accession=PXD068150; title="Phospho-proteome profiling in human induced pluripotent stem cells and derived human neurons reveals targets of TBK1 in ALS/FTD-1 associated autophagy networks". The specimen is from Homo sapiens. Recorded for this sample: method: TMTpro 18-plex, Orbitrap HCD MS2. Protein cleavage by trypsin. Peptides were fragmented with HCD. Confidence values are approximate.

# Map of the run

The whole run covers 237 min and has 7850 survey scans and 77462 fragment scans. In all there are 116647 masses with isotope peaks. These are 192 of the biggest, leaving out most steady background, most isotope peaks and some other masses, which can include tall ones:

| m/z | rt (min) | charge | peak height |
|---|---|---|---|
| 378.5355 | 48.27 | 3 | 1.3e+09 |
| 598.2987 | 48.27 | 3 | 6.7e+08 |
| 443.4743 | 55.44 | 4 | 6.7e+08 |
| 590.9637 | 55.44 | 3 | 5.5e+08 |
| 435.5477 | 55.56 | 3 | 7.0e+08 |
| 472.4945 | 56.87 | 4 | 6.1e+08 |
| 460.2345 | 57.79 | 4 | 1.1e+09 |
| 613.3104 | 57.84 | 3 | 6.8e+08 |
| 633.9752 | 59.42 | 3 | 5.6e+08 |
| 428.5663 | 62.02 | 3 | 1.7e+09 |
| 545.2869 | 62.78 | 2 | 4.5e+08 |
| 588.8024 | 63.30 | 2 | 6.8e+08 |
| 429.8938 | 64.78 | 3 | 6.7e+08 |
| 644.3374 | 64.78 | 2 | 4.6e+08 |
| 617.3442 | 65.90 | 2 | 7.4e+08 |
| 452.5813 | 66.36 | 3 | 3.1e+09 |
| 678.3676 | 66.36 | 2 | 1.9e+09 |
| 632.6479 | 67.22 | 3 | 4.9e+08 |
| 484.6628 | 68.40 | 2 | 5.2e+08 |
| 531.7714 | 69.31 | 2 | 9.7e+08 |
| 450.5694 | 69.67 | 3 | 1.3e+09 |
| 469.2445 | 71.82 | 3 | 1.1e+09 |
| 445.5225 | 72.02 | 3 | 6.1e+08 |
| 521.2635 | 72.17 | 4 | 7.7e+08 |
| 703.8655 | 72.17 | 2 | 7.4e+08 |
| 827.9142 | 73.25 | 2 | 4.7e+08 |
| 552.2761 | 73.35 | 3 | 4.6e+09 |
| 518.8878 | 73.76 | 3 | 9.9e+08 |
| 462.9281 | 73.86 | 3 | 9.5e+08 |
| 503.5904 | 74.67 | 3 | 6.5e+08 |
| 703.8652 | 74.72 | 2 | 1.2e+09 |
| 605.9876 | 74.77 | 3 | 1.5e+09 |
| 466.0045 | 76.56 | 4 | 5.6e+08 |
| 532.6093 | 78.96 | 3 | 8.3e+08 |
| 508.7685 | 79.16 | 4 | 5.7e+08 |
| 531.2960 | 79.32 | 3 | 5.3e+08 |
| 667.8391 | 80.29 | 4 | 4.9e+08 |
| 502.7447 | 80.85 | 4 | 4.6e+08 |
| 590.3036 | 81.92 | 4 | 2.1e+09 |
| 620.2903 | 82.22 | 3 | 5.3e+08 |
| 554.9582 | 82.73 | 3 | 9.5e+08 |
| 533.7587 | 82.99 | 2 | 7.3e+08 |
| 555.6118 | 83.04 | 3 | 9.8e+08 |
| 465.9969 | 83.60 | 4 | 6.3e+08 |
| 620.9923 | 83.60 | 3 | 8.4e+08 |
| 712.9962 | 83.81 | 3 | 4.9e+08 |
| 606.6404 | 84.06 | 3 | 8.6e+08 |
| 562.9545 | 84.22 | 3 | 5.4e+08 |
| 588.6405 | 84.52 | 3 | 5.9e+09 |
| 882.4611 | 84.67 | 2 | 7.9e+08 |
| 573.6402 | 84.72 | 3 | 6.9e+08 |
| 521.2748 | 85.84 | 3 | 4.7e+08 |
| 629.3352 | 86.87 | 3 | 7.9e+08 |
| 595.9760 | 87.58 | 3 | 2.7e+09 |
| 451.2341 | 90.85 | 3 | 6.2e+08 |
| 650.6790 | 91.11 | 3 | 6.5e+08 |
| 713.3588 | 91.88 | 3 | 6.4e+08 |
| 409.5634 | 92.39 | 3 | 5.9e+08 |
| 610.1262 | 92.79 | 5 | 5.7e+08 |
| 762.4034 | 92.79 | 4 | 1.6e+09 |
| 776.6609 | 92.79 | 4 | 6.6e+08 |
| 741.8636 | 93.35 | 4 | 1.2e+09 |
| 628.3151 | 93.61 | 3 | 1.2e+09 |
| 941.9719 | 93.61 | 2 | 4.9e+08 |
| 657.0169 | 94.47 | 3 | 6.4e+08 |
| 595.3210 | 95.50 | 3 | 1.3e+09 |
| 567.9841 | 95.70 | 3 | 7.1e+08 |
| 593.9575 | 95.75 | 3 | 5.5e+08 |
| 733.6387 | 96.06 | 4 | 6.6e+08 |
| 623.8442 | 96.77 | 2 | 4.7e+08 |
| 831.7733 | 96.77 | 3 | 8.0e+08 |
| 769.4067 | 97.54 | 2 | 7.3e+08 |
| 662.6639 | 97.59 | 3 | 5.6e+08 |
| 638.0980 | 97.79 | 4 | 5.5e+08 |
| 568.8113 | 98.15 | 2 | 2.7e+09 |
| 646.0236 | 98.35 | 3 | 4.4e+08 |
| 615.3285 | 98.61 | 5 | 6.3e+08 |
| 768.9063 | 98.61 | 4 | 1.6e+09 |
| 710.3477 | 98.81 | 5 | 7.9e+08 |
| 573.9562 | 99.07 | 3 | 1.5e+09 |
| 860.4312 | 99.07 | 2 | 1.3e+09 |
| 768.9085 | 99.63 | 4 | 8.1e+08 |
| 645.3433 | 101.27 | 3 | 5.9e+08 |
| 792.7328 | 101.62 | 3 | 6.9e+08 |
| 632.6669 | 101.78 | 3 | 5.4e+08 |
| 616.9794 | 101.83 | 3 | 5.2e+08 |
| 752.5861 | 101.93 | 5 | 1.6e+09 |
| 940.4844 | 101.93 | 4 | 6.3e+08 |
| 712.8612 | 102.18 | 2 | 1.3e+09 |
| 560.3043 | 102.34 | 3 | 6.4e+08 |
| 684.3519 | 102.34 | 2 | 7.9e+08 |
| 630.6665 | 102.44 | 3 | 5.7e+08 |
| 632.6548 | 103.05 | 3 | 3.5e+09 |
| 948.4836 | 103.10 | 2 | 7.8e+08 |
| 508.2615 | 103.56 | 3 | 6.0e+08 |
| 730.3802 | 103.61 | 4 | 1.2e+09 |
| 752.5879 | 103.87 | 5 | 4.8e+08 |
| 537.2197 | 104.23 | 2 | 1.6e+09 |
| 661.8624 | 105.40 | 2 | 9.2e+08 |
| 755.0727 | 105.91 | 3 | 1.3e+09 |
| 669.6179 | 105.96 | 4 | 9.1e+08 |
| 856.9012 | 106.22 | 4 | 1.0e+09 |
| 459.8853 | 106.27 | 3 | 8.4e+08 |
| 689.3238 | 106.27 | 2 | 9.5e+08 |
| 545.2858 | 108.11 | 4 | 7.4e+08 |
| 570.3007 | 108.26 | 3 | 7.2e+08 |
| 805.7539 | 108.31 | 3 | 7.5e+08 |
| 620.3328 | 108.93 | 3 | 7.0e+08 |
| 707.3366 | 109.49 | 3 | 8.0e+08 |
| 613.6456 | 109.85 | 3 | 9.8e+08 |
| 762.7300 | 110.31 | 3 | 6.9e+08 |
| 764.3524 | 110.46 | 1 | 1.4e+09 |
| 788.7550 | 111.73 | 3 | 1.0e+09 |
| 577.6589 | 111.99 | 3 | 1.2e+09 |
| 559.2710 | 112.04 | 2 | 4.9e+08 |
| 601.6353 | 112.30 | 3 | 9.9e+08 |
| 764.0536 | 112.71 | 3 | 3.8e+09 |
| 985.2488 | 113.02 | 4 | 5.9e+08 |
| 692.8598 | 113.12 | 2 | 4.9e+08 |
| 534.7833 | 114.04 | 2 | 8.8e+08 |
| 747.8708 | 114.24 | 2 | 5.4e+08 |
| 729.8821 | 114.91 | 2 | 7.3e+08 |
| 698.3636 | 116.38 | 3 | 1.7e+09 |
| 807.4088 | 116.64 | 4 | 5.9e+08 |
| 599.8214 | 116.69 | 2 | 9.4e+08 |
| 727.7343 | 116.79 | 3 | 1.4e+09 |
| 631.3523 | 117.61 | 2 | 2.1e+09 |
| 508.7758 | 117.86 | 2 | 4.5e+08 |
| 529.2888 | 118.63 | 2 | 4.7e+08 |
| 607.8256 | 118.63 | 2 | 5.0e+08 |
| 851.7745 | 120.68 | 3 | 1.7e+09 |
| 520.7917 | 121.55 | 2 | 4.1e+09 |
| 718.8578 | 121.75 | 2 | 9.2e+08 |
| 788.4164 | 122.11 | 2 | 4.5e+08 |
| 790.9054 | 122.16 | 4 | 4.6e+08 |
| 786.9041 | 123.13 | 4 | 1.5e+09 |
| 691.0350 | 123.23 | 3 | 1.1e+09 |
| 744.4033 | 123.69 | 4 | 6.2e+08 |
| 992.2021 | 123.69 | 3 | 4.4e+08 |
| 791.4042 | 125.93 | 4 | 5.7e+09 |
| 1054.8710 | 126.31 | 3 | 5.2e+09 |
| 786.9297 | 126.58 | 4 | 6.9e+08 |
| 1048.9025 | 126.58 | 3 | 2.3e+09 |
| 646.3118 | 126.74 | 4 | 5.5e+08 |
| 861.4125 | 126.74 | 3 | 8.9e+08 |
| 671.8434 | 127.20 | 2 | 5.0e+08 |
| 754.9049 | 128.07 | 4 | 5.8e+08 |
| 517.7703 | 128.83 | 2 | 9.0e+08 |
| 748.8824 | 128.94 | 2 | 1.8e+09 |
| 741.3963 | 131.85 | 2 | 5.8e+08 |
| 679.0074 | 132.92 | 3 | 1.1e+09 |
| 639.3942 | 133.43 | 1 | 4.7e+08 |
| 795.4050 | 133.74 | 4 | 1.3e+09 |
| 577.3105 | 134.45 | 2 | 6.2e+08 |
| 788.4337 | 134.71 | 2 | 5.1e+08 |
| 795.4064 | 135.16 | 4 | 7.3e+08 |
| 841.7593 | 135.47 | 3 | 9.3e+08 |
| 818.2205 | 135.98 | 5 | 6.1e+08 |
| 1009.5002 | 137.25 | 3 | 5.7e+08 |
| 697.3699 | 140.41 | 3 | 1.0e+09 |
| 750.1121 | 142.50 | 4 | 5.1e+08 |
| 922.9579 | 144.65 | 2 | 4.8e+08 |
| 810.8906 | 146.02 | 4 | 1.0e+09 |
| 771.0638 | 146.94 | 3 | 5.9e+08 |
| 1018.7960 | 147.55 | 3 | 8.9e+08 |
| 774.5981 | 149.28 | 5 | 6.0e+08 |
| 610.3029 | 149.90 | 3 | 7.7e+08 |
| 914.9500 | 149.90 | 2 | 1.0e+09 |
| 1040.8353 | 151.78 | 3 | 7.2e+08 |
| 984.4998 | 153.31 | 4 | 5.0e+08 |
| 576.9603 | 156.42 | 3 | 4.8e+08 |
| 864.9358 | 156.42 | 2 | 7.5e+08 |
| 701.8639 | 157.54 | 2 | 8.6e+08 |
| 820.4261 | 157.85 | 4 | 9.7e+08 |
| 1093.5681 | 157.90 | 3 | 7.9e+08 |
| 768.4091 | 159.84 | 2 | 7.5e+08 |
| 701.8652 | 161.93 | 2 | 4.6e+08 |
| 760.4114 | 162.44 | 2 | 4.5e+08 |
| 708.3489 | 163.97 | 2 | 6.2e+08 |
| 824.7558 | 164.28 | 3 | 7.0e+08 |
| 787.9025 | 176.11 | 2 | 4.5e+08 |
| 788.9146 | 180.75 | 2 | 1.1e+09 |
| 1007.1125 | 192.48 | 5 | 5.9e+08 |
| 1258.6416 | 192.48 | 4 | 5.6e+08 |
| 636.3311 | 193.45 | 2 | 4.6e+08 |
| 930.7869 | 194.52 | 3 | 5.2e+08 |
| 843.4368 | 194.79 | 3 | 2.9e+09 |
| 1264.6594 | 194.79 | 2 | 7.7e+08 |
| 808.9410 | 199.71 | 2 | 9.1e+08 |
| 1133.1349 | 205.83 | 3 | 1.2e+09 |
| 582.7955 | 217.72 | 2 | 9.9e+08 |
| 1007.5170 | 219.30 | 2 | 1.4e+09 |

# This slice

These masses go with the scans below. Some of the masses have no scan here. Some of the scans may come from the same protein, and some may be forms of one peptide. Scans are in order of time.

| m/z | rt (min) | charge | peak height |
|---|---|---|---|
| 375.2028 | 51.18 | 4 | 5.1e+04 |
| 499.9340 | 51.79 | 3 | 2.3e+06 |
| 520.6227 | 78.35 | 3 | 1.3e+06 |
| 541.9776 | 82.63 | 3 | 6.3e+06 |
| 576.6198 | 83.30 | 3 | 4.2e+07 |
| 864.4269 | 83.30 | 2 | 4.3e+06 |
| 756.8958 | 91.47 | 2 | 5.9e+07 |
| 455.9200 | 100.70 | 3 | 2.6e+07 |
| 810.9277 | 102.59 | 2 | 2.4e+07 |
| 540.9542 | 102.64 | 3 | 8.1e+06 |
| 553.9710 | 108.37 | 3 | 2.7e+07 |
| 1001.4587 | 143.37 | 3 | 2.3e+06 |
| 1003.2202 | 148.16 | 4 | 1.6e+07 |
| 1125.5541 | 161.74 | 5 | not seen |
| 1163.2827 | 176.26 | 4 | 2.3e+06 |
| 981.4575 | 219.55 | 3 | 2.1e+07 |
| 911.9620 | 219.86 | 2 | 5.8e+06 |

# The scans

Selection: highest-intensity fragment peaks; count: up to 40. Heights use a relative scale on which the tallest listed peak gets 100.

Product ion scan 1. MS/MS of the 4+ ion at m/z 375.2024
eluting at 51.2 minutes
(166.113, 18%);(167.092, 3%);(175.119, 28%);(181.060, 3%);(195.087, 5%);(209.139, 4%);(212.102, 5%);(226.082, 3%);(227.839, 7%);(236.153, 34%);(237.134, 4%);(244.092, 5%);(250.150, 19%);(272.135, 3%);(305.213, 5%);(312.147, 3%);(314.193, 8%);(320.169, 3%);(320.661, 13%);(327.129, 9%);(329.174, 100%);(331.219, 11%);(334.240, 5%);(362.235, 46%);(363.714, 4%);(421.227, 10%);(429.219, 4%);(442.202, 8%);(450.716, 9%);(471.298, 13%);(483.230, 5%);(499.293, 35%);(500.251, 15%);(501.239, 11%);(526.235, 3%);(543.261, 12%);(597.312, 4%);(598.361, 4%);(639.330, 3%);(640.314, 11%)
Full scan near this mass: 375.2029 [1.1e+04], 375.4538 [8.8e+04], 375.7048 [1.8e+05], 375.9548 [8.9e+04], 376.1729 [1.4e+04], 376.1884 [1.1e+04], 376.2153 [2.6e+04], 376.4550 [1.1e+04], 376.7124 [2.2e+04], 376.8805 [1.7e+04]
Ions assigned: 175.119 y1 +R, 331.219 y2 +R, 166.113 y2++, 329.174 y5++ +PND, 450.716 y7++ +QD, 500.251 y8++ +V, 362.235 b1 +[+304.2071]-G, 499.293 b2 +H, 250.150 b2++, 598.361 b3 +V, 363.714 b4++ +Q, 421.227 b5++ +D, 314.193 y2-NH3, 429.219 y3-NH3, 543.261 y4-NH3, 272.135 y4-NH3++, 639.330 y5-H2O, 640.314 y5-NH3, 320.169 y5-H2O++, 320.661 y5-NH3++, 442.202 y7-NH3++, 334.240 a1, 471.298 a2, 209.139 HV-CO internal, 212.102 PN internal, 237.134 HV internal, 244.092 QD internal, 327.129 DPN internal, 483.230 PNDR internal, 305.213 cleaved tag
Matches: {"[+304.2071]-GHVQDPNDRR": "99%"}

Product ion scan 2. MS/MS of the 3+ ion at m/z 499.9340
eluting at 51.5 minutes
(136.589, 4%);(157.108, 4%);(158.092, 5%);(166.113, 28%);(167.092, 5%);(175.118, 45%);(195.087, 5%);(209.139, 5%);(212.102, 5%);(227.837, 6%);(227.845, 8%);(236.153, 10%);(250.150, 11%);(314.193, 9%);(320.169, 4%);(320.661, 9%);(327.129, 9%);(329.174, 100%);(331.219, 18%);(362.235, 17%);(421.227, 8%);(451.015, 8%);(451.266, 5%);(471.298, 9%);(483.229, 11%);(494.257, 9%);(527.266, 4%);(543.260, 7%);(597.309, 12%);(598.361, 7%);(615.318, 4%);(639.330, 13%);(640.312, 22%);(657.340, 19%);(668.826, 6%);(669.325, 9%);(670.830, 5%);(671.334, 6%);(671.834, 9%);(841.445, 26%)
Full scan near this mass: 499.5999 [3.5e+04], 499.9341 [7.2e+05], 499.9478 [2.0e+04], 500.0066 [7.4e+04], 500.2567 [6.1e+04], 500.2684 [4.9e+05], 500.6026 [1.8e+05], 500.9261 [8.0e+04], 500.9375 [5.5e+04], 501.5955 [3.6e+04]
Same neutral mass as scan 1, at another charge and at about the same time. Shared peaks include that scan's b1, b2++, b3, b5++, y1, y2, y2++ and y5++.
Ions assigned: 175.118 y1 +R, 331.219 y2 +R, 166.113 y2++, 657.340 y5 +PND, 329.174 y5++, 362.235 b1 +[+304.2071]-G, 250.150 b2++ +H, 598.361 b3 +V, 841.445 b5 +QD, 421.227 b5++, 157.108 y1-H2O, 158.092 y1-NH3, 314.193 y2-NH3, 543.260 y4-NH3, 639.330 y5-H2O, 640.312 y5-NH3, 320.169 y5-H2O++, 320.661 y5-NH3++, 471.298 a2, 494.257 prec-NH3+++, 212.102 PN internal, 327.129 DPN internal, 483.229 PNDR internal
Matches: {"[+304.2071]-GHVQDPNDRR": "99%"}

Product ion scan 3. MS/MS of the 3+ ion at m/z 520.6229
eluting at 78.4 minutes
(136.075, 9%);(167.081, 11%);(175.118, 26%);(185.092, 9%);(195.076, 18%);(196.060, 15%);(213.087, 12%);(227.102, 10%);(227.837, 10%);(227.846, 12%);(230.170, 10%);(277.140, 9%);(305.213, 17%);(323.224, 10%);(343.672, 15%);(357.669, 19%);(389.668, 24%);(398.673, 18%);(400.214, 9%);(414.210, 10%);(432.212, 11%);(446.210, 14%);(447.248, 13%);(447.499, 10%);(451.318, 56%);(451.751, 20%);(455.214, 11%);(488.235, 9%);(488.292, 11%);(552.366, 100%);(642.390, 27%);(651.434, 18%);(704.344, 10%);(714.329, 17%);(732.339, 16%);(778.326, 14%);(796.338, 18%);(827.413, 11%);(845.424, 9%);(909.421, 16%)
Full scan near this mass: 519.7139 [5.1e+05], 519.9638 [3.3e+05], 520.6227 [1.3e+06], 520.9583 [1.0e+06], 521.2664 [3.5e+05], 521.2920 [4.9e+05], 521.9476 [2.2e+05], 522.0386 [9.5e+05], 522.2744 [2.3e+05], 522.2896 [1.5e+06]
Ions assigned: 451.318 y1 +K[+304.2071], 552.366 y2 +T, 651.434 y3 +V, 642.390 y8++, 796.338 b6, 398.673 b6++, 909.421 b7 +L, 455.214 b7++, 213.087 b2-CH4SO, 732.339 b6-CH4SO, 778.326 b6-H2O, 389.668 b6-H2O++, 845.424 b7-CH4SO, 446.210 b7-H2O++, 227.102 PE internal, 305.213 cleaved tag
Matches: {"EM[+15.9949]HRPELVTK[+304.2071]": "99%"}

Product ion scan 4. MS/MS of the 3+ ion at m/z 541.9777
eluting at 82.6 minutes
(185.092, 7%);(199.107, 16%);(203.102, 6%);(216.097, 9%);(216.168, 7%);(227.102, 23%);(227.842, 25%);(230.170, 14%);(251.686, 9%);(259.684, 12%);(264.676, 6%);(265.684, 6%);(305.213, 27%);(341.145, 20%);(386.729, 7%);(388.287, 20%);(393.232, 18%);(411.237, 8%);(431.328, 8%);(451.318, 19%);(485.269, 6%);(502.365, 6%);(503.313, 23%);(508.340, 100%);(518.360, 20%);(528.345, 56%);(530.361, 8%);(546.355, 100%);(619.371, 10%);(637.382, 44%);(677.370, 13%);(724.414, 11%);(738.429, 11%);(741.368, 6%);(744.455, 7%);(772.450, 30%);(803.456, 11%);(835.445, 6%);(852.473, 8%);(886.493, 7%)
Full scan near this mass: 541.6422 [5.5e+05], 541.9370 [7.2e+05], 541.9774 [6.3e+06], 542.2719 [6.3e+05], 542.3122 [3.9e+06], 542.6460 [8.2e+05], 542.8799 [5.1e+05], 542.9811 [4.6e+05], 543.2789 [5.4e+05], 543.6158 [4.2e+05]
Ions assigned: 451.318 y1 +K[+304.2071], 508.340 y2 +G, 637.382 y3 +E, 724.414 y4 +S, 411.237 y5++ +P, 803.456 b6, 619.371 y3-H2O, 305.213 cleaved tag
Matches: {"[+304.2071]-SVTPGGPSEGK[+304.2071]": "99%"}

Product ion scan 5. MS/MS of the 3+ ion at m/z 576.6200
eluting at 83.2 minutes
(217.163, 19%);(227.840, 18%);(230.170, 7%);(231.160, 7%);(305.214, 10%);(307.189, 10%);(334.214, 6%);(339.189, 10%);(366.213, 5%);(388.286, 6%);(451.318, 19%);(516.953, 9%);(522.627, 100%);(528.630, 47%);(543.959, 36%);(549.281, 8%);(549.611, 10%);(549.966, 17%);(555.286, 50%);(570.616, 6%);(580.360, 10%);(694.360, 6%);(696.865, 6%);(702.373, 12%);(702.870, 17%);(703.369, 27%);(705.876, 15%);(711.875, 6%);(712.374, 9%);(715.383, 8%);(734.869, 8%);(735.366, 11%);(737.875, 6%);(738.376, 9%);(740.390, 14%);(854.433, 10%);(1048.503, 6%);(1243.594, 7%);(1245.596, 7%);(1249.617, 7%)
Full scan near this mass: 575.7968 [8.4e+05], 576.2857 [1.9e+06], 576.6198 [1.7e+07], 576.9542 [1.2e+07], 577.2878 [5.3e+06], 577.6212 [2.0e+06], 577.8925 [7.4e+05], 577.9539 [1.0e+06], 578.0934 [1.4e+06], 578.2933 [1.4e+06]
Ions assigned: 451.318 y1 +K[+304.2071], 580.360 y2 +E, 740.390 y3 +C[+57.0215], 854.433 y4 +N, 231.160 b1++ +[+304.2071]-R, 339.189 b3-H3PO4++, 543.959 prec-H3PO4+++, 555.286 prec-CH4SO+++, 570.616 prec-H2O+++, 305.214 cleaved tag
Matches: {"[+304.2071]-RM[+15.9949]S[+79.9663]VNC[+57.0215]EK[+304.2071]": "99%"}

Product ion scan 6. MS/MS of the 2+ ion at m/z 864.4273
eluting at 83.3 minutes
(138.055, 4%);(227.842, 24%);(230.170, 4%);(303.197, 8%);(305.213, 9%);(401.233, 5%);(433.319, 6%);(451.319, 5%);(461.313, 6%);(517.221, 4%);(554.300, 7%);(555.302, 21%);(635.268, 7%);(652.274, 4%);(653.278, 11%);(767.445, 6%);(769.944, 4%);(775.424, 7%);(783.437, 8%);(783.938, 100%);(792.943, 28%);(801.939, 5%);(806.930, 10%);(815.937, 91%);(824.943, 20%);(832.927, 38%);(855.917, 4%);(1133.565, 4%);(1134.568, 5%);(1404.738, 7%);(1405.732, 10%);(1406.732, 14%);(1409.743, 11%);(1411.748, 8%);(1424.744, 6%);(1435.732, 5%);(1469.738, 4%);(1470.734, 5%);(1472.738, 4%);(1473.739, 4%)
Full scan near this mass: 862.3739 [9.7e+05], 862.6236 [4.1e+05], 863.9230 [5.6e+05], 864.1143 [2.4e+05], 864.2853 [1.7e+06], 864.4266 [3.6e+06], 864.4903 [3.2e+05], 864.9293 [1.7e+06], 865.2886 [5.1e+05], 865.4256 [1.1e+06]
Ions assigned: 451.319 y1 +K[+304.2071], 461.313 b1 +[+304.2071]-R, 433.319 a1, 855.917 prec-NH3++, 305.213 cleaved tag
Matches: {"[+304.2071]-RM[+15.9949]S[+79.9663]VNC[+57.0215]EK[+304.2071]": "90%"}

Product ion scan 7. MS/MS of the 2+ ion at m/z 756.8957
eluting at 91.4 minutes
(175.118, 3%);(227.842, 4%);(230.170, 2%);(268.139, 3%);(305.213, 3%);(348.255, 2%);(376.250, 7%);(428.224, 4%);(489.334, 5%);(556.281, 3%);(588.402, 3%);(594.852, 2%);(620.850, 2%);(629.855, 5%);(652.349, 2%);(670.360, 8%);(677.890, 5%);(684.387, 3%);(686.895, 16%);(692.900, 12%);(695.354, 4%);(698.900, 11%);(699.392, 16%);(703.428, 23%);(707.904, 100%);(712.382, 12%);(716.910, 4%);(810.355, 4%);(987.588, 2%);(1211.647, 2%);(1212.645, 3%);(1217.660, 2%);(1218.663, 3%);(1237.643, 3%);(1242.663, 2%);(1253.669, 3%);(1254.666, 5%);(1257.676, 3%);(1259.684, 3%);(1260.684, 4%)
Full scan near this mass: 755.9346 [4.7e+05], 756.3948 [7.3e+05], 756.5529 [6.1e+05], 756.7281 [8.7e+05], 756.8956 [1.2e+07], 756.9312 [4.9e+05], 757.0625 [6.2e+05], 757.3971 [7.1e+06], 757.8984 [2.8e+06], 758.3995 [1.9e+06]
Ions assigned: 175.118 y1 +R, 810.355 y6, 376.250 b1 +[+304.2071]-A, 489.334 b2 +I, 588.402 b3 +V, 703.428 b4 +D, 987.588 b6 +QR, 428.224 y4-H3PO4, 712.382 y6-H3PO4, 620.850 b9-H3PO4++, 348.255 a1, 707.904 prec-H3PO4++, 305.213 cleaved tag
Matches: {"[+304.2071]-AIVDQRPSS[+79.9663]R": "50%", "[+304.2071]-AIVDQRPS[+79.9663]SR": "50%"}
Same sequence; the site is what is uncertain.

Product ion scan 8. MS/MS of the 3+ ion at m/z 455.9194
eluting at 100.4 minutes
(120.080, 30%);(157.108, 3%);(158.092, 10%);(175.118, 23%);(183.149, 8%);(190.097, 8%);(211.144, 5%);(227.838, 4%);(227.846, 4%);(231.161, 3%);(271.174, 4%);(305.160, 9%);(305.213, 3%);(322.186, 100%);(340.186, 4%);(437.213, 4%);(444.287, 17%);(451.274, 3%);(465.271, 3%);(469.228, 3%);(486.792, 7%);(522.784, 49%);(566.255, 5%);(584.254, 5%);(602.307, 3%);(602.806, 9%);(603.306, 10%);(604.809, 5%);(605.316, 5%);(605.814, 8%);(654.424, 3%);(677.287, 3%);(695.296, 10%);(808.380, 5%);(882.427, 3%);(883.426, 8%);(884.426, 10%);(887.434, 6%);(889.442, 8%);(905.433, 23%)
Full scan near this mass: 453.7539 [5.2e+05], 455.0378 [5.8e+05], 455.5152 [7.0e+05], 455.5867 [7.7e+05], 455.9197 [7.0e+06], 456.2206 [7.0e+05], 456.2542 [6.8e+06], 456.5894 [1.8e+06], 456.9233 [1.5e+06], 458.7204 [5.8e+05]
Ions assigned: 175.118 y1 +R, 322.186 y2 +F, 437.213 y3 +D, 566.255 y4 +E, 695.296 y5 +E, 808.380 y6 +L, 905.433 y7 +P, 231.161 b1++ +[+304.2071]-R, 465.271 b5++, 522.784 b6++ +D, 157.108 y1-H2O, 158.092 y1-NH3, 305.160 y2-NH3, 677.287 y5-H2O, 271.174 b2-NH3++, 654.424 b3-NH3, 183.149 PL-CO internal, 211.144 PL internal, 340.186 PLE internal, 469.228 PLEE internal, 584.254 PLEED internal, 120.080 imm. F, 305.213 cleaved tag
Matches: {"[+304.2071]-RPLEEDFR": "99%"}

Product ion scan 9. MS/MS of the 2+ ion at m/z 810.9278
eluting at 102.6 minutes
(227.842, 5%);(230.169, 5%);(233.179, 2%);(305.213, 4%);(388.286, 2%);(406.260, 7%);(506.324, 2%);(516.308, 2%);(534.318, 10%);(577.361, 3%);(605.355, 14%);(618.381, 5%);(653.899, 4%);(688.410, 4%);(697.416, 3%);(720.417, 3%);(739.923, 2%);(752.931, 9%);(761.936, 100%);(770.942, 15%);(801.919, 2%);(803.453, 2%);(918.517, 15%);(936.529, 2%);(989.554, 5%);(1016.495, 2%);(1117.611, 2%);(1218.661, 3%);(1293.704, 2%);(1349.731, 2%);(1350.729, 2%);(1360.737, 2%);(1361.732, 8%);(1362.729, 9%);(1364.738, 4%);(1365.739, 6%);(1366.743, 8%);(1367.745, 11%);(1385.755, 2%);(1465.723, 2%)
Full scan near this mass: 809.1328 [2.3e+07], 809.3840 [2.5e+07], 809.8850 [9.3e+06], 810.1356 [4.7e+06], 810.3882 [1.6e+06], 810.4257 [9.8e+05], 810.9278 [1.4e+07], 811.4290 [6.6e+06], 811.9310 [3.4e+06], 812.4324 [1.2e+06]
Ions assigned: 1016.495 y6, 406.260 b1 +[+304.2071]-T, 534.318 b2 +Q, 605.355 b3 +A, 803.453 b5 +PT, 618.381 b6++ +K[+304.2071], 653.899 b7++ +A, 720.417 y4-H3PO4, 918.517 y6-H3PO4, 989.554 y7-H3PO4, 1117.611 y8-H3PO4, 516.308 b2-H2O, 688.410 b8-H3PO4++, 506.324 a2, 577.361 a3, 761.936 prec-H3PO4++, 801.919 prec-H2O++, 305.213 cleaved tag
Matches: {"[+304.2071]-TQAPTK[+304.2071]AS[+79.9663]E": "99%"}

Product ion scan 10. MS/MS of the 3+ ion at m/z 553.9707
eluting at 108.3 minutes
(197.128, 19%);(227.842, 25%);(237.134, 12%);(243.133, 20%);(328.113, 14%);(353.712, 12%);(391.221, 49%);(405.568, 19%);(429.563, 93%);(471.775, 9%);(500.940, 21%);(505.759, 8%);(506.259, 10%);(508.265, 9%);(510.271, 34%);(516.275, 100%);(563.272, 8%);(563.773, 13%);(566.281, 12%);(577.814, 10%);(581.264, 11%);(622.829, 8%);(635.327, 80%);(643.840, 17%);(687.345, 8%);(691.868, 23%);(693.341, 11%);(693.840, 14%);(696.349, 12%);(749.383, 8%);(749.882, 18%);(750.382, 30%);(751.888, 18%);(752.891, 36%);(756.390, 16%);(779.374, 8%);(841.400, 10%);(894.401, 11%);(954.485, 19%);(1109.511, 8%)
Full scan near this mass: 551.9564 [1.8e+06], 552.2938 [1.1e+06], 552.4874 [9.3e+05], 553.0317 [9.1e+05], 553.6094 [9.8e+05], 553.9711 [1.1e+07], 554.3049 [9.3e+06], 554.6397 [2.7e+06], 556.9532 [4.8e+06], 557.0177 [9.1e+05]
Ions assigned: 954.485 y8, 353.712 b4++, 643.840 b9++, 243.133 y2-H2O, 471.775 b6-NH3++, 577.814 b8-NH3++, 635.327 b9-NH3++, 691.868 b10-NH3++, 756.390 b11-NH3++, 328.113 PDD internal, 581.264 PRPDD internal
Matches: {"[+304.2071]-ASSRPRPDDLEI": "60%"}

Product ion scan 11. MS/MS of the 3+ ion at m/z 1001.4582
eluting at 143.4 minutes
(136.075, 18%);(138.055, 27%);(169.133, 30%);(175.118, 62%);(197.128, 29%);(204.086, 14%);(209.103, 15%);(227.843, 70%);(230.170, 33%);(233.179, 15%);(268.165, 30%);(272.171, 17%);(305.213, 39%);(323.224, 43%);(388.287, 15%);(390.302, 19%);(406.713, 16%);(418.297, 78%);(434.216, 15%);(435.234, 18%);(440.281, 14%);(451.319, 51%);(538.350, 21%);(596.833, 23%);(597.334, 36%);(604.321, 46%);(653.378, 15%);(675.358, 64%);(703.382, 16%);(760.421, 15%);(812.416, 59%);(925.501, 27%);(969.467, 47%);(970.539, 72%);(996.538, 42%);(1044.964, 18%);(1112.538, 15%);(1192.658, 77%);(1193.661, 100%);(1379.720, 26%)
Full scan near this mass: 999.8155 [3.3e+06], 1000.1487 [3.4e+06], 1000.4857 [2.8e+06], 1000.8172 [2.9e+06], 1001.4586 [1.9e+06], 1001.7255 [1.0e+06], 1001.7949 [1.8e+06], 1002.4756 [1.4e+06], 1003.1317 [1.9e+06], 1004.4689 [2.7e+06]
Ions assigned: 175.118 y1 +R, 434.216 y3 +C[+57.0215]V, 604.321 y5 +GI, 675.358 y6 +A, 812.416 y7 +H, 406.713 y7++, 925.501 y8 +L, 996.538 y9 +A, 1192.658 y11 +PV, 596.833 y11++, 418.297 b1 +[+304.2071]-L, 390.302 a1, 268.165 PVA internal, 305.213 cleaved tag, 1193.661 y11 M+1
Matches: {"[+304.2071]-LSS[+79.9663]SGSNC[+57.0215]SSGSEGEPVALHAGIC[+57.0215]VR": "30%", "[+304.2071]-LSSS[+79.9663]GSNC[+57.0215]SSGSEGEPVALHAGIC[+57.0215]VR": "25%", "[+304.2071]-LS[+79.9663]SSGSNC[+57.0215]SSGSEGEPVALHAGIC[+57.0215]VR": "15%", "[+304.2071]-LSSSGS[+79.9663]NC[+57.0215]SSGSEGEPVALHAGIC[+57.0215]VR": "15%"}
Same sequence; the site is what is uncertain.

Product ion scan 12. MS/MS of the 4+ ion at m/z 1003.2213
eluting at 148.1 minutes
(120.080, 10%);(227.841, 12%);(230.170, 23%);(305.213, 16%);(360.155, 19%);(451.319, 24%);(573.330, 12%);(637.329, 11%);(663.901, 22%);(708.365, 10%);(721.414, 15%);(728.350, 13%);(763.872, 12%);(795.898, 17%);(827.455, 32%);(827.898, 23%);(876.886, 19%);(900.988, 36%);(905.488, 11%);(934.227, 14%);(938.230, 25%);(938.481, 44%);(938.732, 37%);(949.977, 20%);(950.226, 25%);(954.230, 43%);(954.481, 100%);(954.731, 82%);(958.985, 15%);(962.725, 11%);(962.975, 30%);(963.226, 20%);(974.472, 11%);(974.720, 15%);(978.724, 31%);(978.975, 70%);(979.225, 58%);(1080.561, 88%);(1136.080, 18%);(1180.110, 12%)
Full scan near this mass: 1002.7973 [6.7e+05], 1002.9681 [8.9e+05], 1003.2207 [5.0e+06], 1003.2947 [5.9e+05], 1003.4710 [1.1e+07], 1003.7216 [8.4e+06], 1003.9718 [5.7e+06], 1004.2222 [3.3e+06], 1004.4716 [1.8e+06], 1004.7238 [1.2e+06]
Ions assigned: 451.319 y1 +K[+304.2071], 663.901 y6++, 721.414 y7++ +D, 827.455 y9++ +PD, 900.988 y10++ +F, 1080.561 y13++ +PFD, 1180.110 y15++ +AQ, 637.329 b3 +[+304.2071]-M[+15.9949]GQ, 708.365 b4 +A, 1136.080 y14-NH3++, 573.330 b3-CH4SO, 876.886 b14-H3PO4++, 978.724 prec-H3PO4++++, 360.155 PFD internal, 120.080 imm. F, 305.213 cleaved tag, 978.975 prec-H3PO4++++ M+1, 979.225 prec-H3PO4++++ M+2
Matches: {"[+304.2071]-M[+15.9949]GQAGS[+79.9663]TIS[+79.9663]NSHAQPFDFPDDNQNSK[+304.2071]K[+304.2071]": "30%", "[+304.2071]-M[+15.9949]GQAGS[+79.9663]TISNS[+79.9663]HAQPFDFPDDNQNSK[+304.2071]K[+304.2071]": "25%", "[+304.2071]-M[+15.9949]GQAGS[+79.9663]T[+79.9663]ISNSHAQPFDFPDDNQNSK[+304.2071]K[+304.2071]": "15%", "[+304.2071]-M[+15.9949]GQAGST[+79.9663]IS[+79.9663]NSHAQPFDFPDDNQNSK[+304.2071]K[+304.2071]": "5%"}
Same sequence; the site is what is uncertain.

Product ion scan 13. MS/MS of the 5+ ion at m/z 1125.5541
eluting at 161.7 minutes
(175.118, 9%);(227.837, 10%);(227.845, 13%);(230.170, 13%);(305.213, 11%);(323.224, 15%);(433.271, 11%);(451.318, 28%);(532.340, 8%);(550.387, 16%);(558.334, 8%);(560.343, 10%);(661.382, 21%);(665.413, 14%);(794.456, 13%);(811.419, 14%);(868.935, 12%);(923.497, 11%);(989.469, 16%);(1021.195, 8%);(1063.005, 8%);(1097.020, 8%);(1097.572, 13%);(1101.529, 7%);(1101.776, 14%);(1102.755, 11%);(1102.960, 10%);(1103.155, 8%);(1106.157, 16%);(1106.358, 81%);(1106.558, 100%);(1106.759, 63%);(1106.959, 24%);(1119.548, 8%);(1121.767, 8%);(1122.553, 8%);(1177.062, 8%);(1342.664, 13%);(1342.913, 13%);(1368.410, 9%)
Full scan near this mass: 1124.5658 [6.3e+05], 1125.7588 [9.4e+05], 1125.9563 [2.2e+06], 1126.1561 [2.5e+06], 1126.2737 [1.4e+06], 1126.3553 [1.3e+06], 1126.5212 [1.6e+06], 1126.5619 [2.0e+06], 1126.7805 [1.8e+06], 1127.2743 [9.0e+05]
Ions assigned: 175.118 y1 +R, 558.334 y5, 560.343 y7++ +K[+304.2071]E, 811.419 y11++, 1106.157 y26+++, 433.271 b1 +[+304.2071]-Q, 532.340 b2 +V, 661.382 b3 +E, 989.469 y15-NH3++, 1063.005 y16-NH3++, 1119.548 y17-NH3++, 1177.062 y18-NH3++, 305.213 cleaved tag
Matches: {"[+304.2071]-QVEPPAK[+304.2071]K[+304.2071]PAT[+79.9663]PAEDDEDDDIDLFGSDNEEEDK[+304.2071]EAAQLR": "40%", "[+304.2071]-QVEPPAK[+304.2071]K[+304.2071]PATPAEDDEDDDIDLFGS[+79.9663]DNEEEDK[+304.2071]EAAQLR": "20%"}
Same sequence; the site is what is uncertain.

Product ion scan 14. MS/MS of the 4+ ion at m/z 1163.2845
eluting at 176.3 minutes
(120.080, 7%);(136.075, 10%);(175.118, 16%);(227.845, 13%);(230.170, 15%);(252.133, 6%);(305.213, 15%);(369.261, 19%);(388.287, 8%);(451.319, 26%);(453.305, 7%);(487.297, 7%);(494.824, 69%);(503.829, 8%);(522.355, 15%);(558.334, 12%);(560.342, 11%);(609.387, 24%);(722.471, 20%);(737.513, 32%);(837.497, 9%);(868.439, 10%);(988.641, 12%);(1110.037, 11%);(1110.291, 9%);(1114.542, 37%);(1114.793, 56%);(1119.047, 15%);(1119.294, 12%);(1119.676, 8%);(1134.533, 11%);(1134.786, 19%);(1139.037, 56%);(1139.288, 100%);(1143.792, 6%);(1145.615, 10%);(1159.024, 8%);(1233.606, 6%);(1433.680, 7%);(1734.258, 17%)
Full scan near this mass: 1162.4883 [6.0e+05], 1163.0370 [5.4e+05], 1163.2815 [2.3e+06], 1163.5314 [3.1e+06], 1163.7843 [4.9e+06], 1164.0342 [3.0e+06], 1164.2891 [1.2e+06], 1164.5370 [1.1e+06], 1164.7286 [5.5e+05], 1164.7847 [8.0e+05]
Ions assigned: 175.118 y1 +R, 487.297 y4 +AQL, 558.334 y5 +A, 1119.676 y7 +K[+304.2071]E, 560.342 y7++, 868.439 y12++, 737.513 b1 +[+304.2071]-K[+304.2071], 369.261 b1++, 453.305 b3++ +PA, 1119.047 y17-H3PO4++, 988.641 b4-H3PO4, 494.824 b4-H3PO4++, 1159.024 prec-NH3++++, 120.080 imm. F, 305.213 cleaved tag
Matches: {"[+304.2071]-K[+304.2071]PAT[+79.9663]PAEDDEDDDIDLFGS[+79.9663]DNEEEDK[+304.2071]EAAQLR": "90%"}

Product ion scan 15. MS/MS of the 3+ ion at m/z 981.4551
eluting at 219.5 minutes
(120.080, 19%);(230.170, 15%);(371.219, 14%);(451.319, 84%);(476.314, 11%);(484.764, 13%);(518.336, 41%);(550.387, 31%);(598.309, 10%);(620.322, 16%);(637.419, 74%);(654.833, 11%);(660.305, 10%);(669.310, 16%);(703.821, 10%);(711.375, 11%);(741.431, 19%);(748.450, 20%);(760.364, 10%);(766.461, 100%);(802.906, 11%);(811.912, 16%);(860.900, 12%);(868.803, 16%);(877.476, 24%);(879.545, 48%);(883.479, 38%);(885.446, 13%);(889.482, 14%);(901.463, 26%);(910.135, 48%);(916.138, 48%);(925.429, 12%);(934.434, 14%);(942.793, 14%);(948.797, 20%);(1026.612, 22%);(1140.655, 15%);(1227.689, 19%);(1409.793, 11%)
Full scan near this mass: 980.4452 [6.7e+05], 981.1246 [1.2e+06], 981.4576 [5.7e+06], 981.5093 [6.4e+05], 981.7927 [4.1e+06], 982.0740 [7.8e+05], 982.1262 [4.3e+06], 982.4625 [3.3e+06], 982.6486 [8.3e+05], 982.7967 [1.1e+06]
Ions assigned: 451.319 y1 +K[+304.2071], 550.387 y2 +V, 637.419 y3 +S, 766.461 y4 +E, 879.545 y5 +I, 1026.612 y6 +F, 1140.655 y7 +N, 1227.689 y8 +S, 518.336 b2 +[+304.2071]-GR, 748.450 y4-H2O, 1409.793 y10-H3PO4, 741.431 b5-H3PO4, 371.219 b5-H3PO4++, 669.310 b11-H3PO4++, 948.797 prec-H3PO4+++, 120.080 imm. F
Matches: {"[+304.2071]-GRPGS[+79.9663]GTS[+79.9663]GVDS[+79.9663]LSNFIESVK[+304.2071]": "60%", "[+304.2071]-GRPGS[+79.9663]GT[+79.9663]SGVDS[+79.9663]LSNFIESVK[+304.2071]": "25%", "[+304.2071]-GRPGS[+79.9663]GTS[+79.9663]GVDSLS[+79.9663]NFIESVK[+304.2071]": "5%"}
Same sequence; the site is what is uncertain.

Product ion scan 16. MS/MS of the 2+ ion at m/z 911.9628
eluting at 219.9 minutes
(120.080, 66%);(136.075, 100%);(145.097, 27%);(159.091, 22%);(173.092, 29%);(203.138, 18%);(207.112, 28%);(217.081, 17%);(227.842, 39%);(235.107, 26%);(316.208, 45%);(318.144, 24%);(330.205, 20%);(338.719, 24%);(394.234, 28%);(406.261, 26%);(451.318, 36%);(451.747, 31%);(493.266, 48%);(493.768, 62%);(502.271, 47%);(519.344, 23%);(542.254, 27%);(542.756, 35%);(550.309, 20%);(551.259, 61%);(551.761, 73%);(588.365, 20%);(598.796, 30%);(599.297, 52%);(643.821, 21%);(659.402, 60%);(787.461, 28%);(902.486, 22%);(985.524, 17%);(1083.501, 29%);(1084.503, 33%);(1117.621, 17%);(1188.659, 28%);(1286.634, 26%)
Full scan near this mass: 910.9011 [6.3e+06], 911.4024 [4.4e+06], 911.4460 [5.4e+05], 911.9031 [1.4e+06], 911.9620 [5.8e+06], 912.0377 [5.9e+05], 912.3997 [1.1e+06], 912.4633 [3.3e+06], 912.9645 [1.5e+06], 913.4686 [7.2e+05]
Ions assigned: 203.138 y2 +AL, 406.261 b1 +[+304.2071]-T, 519.344 b2 +I, 588.365 b3-H3PO4, 659.402 b4-H3PO4, 787.461 b5-H3PO4, 902.486 b6-H3PO4, 1083.501 b7-H2O, 1084.503 b7-NH3, 136.075 imm. Y
Matches: {"[+304.2071]-TIS[+79.9663]AQDTLAYATAL": "99%"}

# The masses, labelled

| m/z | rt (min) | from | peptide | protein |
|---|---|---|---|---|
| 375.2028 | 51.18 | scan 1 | [+304.2071]-GHVQDPNDRR | NAA25 |
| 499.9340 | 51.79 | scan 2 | [+304.2071]-GHVQDPNDRR | NAA25 |
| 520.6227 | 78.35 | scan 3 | EM[+15.9949]HRPELVTK[+304.2071] | NAA25 |
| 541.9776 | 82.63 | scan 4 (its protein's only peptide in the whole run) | [+304.2071]-SVTPGGPSEGK[+304.2071] | FRMPD4 (rests on one peptide) |
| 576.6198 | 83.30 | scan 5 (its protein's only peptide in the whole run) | [+304.2071]-RM[+15.9949]S[+79.9663]VNC[+57.0215]EK[+304.2071] | MED12L (rests on one peptide) |
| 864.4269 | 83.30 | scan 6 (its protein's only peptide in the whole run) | [+304.2071]-RM[+15.9949]S[+79.9663]VNC[+57.0215]EK[+304.2071] | MED12L (rests on one peptide) |
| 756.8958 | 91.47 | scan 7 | [+304.2071]-AIVDQRPSS[+79.9663]R (site uncertain) | GJA1 |
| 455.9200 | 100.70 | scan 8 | [+304.2071]-RPLEEDFR | RBM12B |
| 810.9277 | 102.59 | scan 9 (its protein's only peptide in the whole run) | [+304.2071]-TQAPTK[+304.2071]AS[+79.9663]E | RPL29 (rests on one peptide) |
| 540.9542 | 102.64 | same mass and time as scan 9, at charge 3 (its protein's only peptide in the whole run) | [+304.2071]-TQAPTK[+304.2071]AS[+79.9663]E | RPL29 (rests on one peptide) |
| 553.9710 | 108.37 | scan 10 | [+304.2071]-ASSRPRPDDLEI (uncertain) | GJA1, if the peptide is right |
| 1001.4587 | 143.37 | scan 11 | [+304.2071]-LSS[+79.9663]SGSNC[+57.0215]SSGSEGEPVALHAGIC[+57.0215]VR (site uncertain) | USP24 |
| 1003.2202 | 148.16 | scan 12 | [+304.2071]-M[+15.9949]GQAGS[+79.9663]TIS[+79.9663]NSHAQPFDFPDDNQNSK[+304.2071]K[+304.2071] (only a guess) | GJA1, if the peptide is right |
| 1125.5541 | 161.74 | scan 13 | [+304.2071]-QVEPPAK[+304.2071]K[+304.2071]PAT[+79.9663]PAEDDEDDDIDLFGSDNEEEDK[+304.2071]EAAQLR (only a guess) | EEF1D, if the peptide is right |
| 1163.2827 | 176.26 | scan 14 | [+304.2071]-K[+304.2071]PAT[+79.9663]PAEDDEDDDIDLFGS[+79.9663]DNEEEDK[+304.2071]EAAQLR | EEF1D |
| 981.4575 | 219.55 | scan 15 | [+304.2071]-GRPGS[+79.9663]GTS[+79.9663]GVDS[+79.9663]LSNFIESVK[+304.2071] (site uncertain) | RBM12B |
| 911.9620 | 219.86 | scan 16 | [+304.2071]-TIS[+79.9663]AQDTLAYATAL | USP24 |

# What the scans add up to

- Scans 1, 2 and 3: 2 peptides of N-alpha-acetyltransferase 25, NatB auxiliary subunit (NAA25, Q14CX7). These scans cover residues 5-14 and 91-100 of its 972 residues.
- Scans 8 and 15: 2 peptides of RNA-binding protein 12B (RBM12B, Q8IXT5). These scans cover residues 94-114 and 629-636 of its 1001 residues.
- Scans 11 and 16: 2 peptides of Ubiquitin carboxyl-terminal hydrolase 24 (USP24, Q9UPU5). These scans cover residues 1370-1395 and 2559-2572 of its 2620 residues.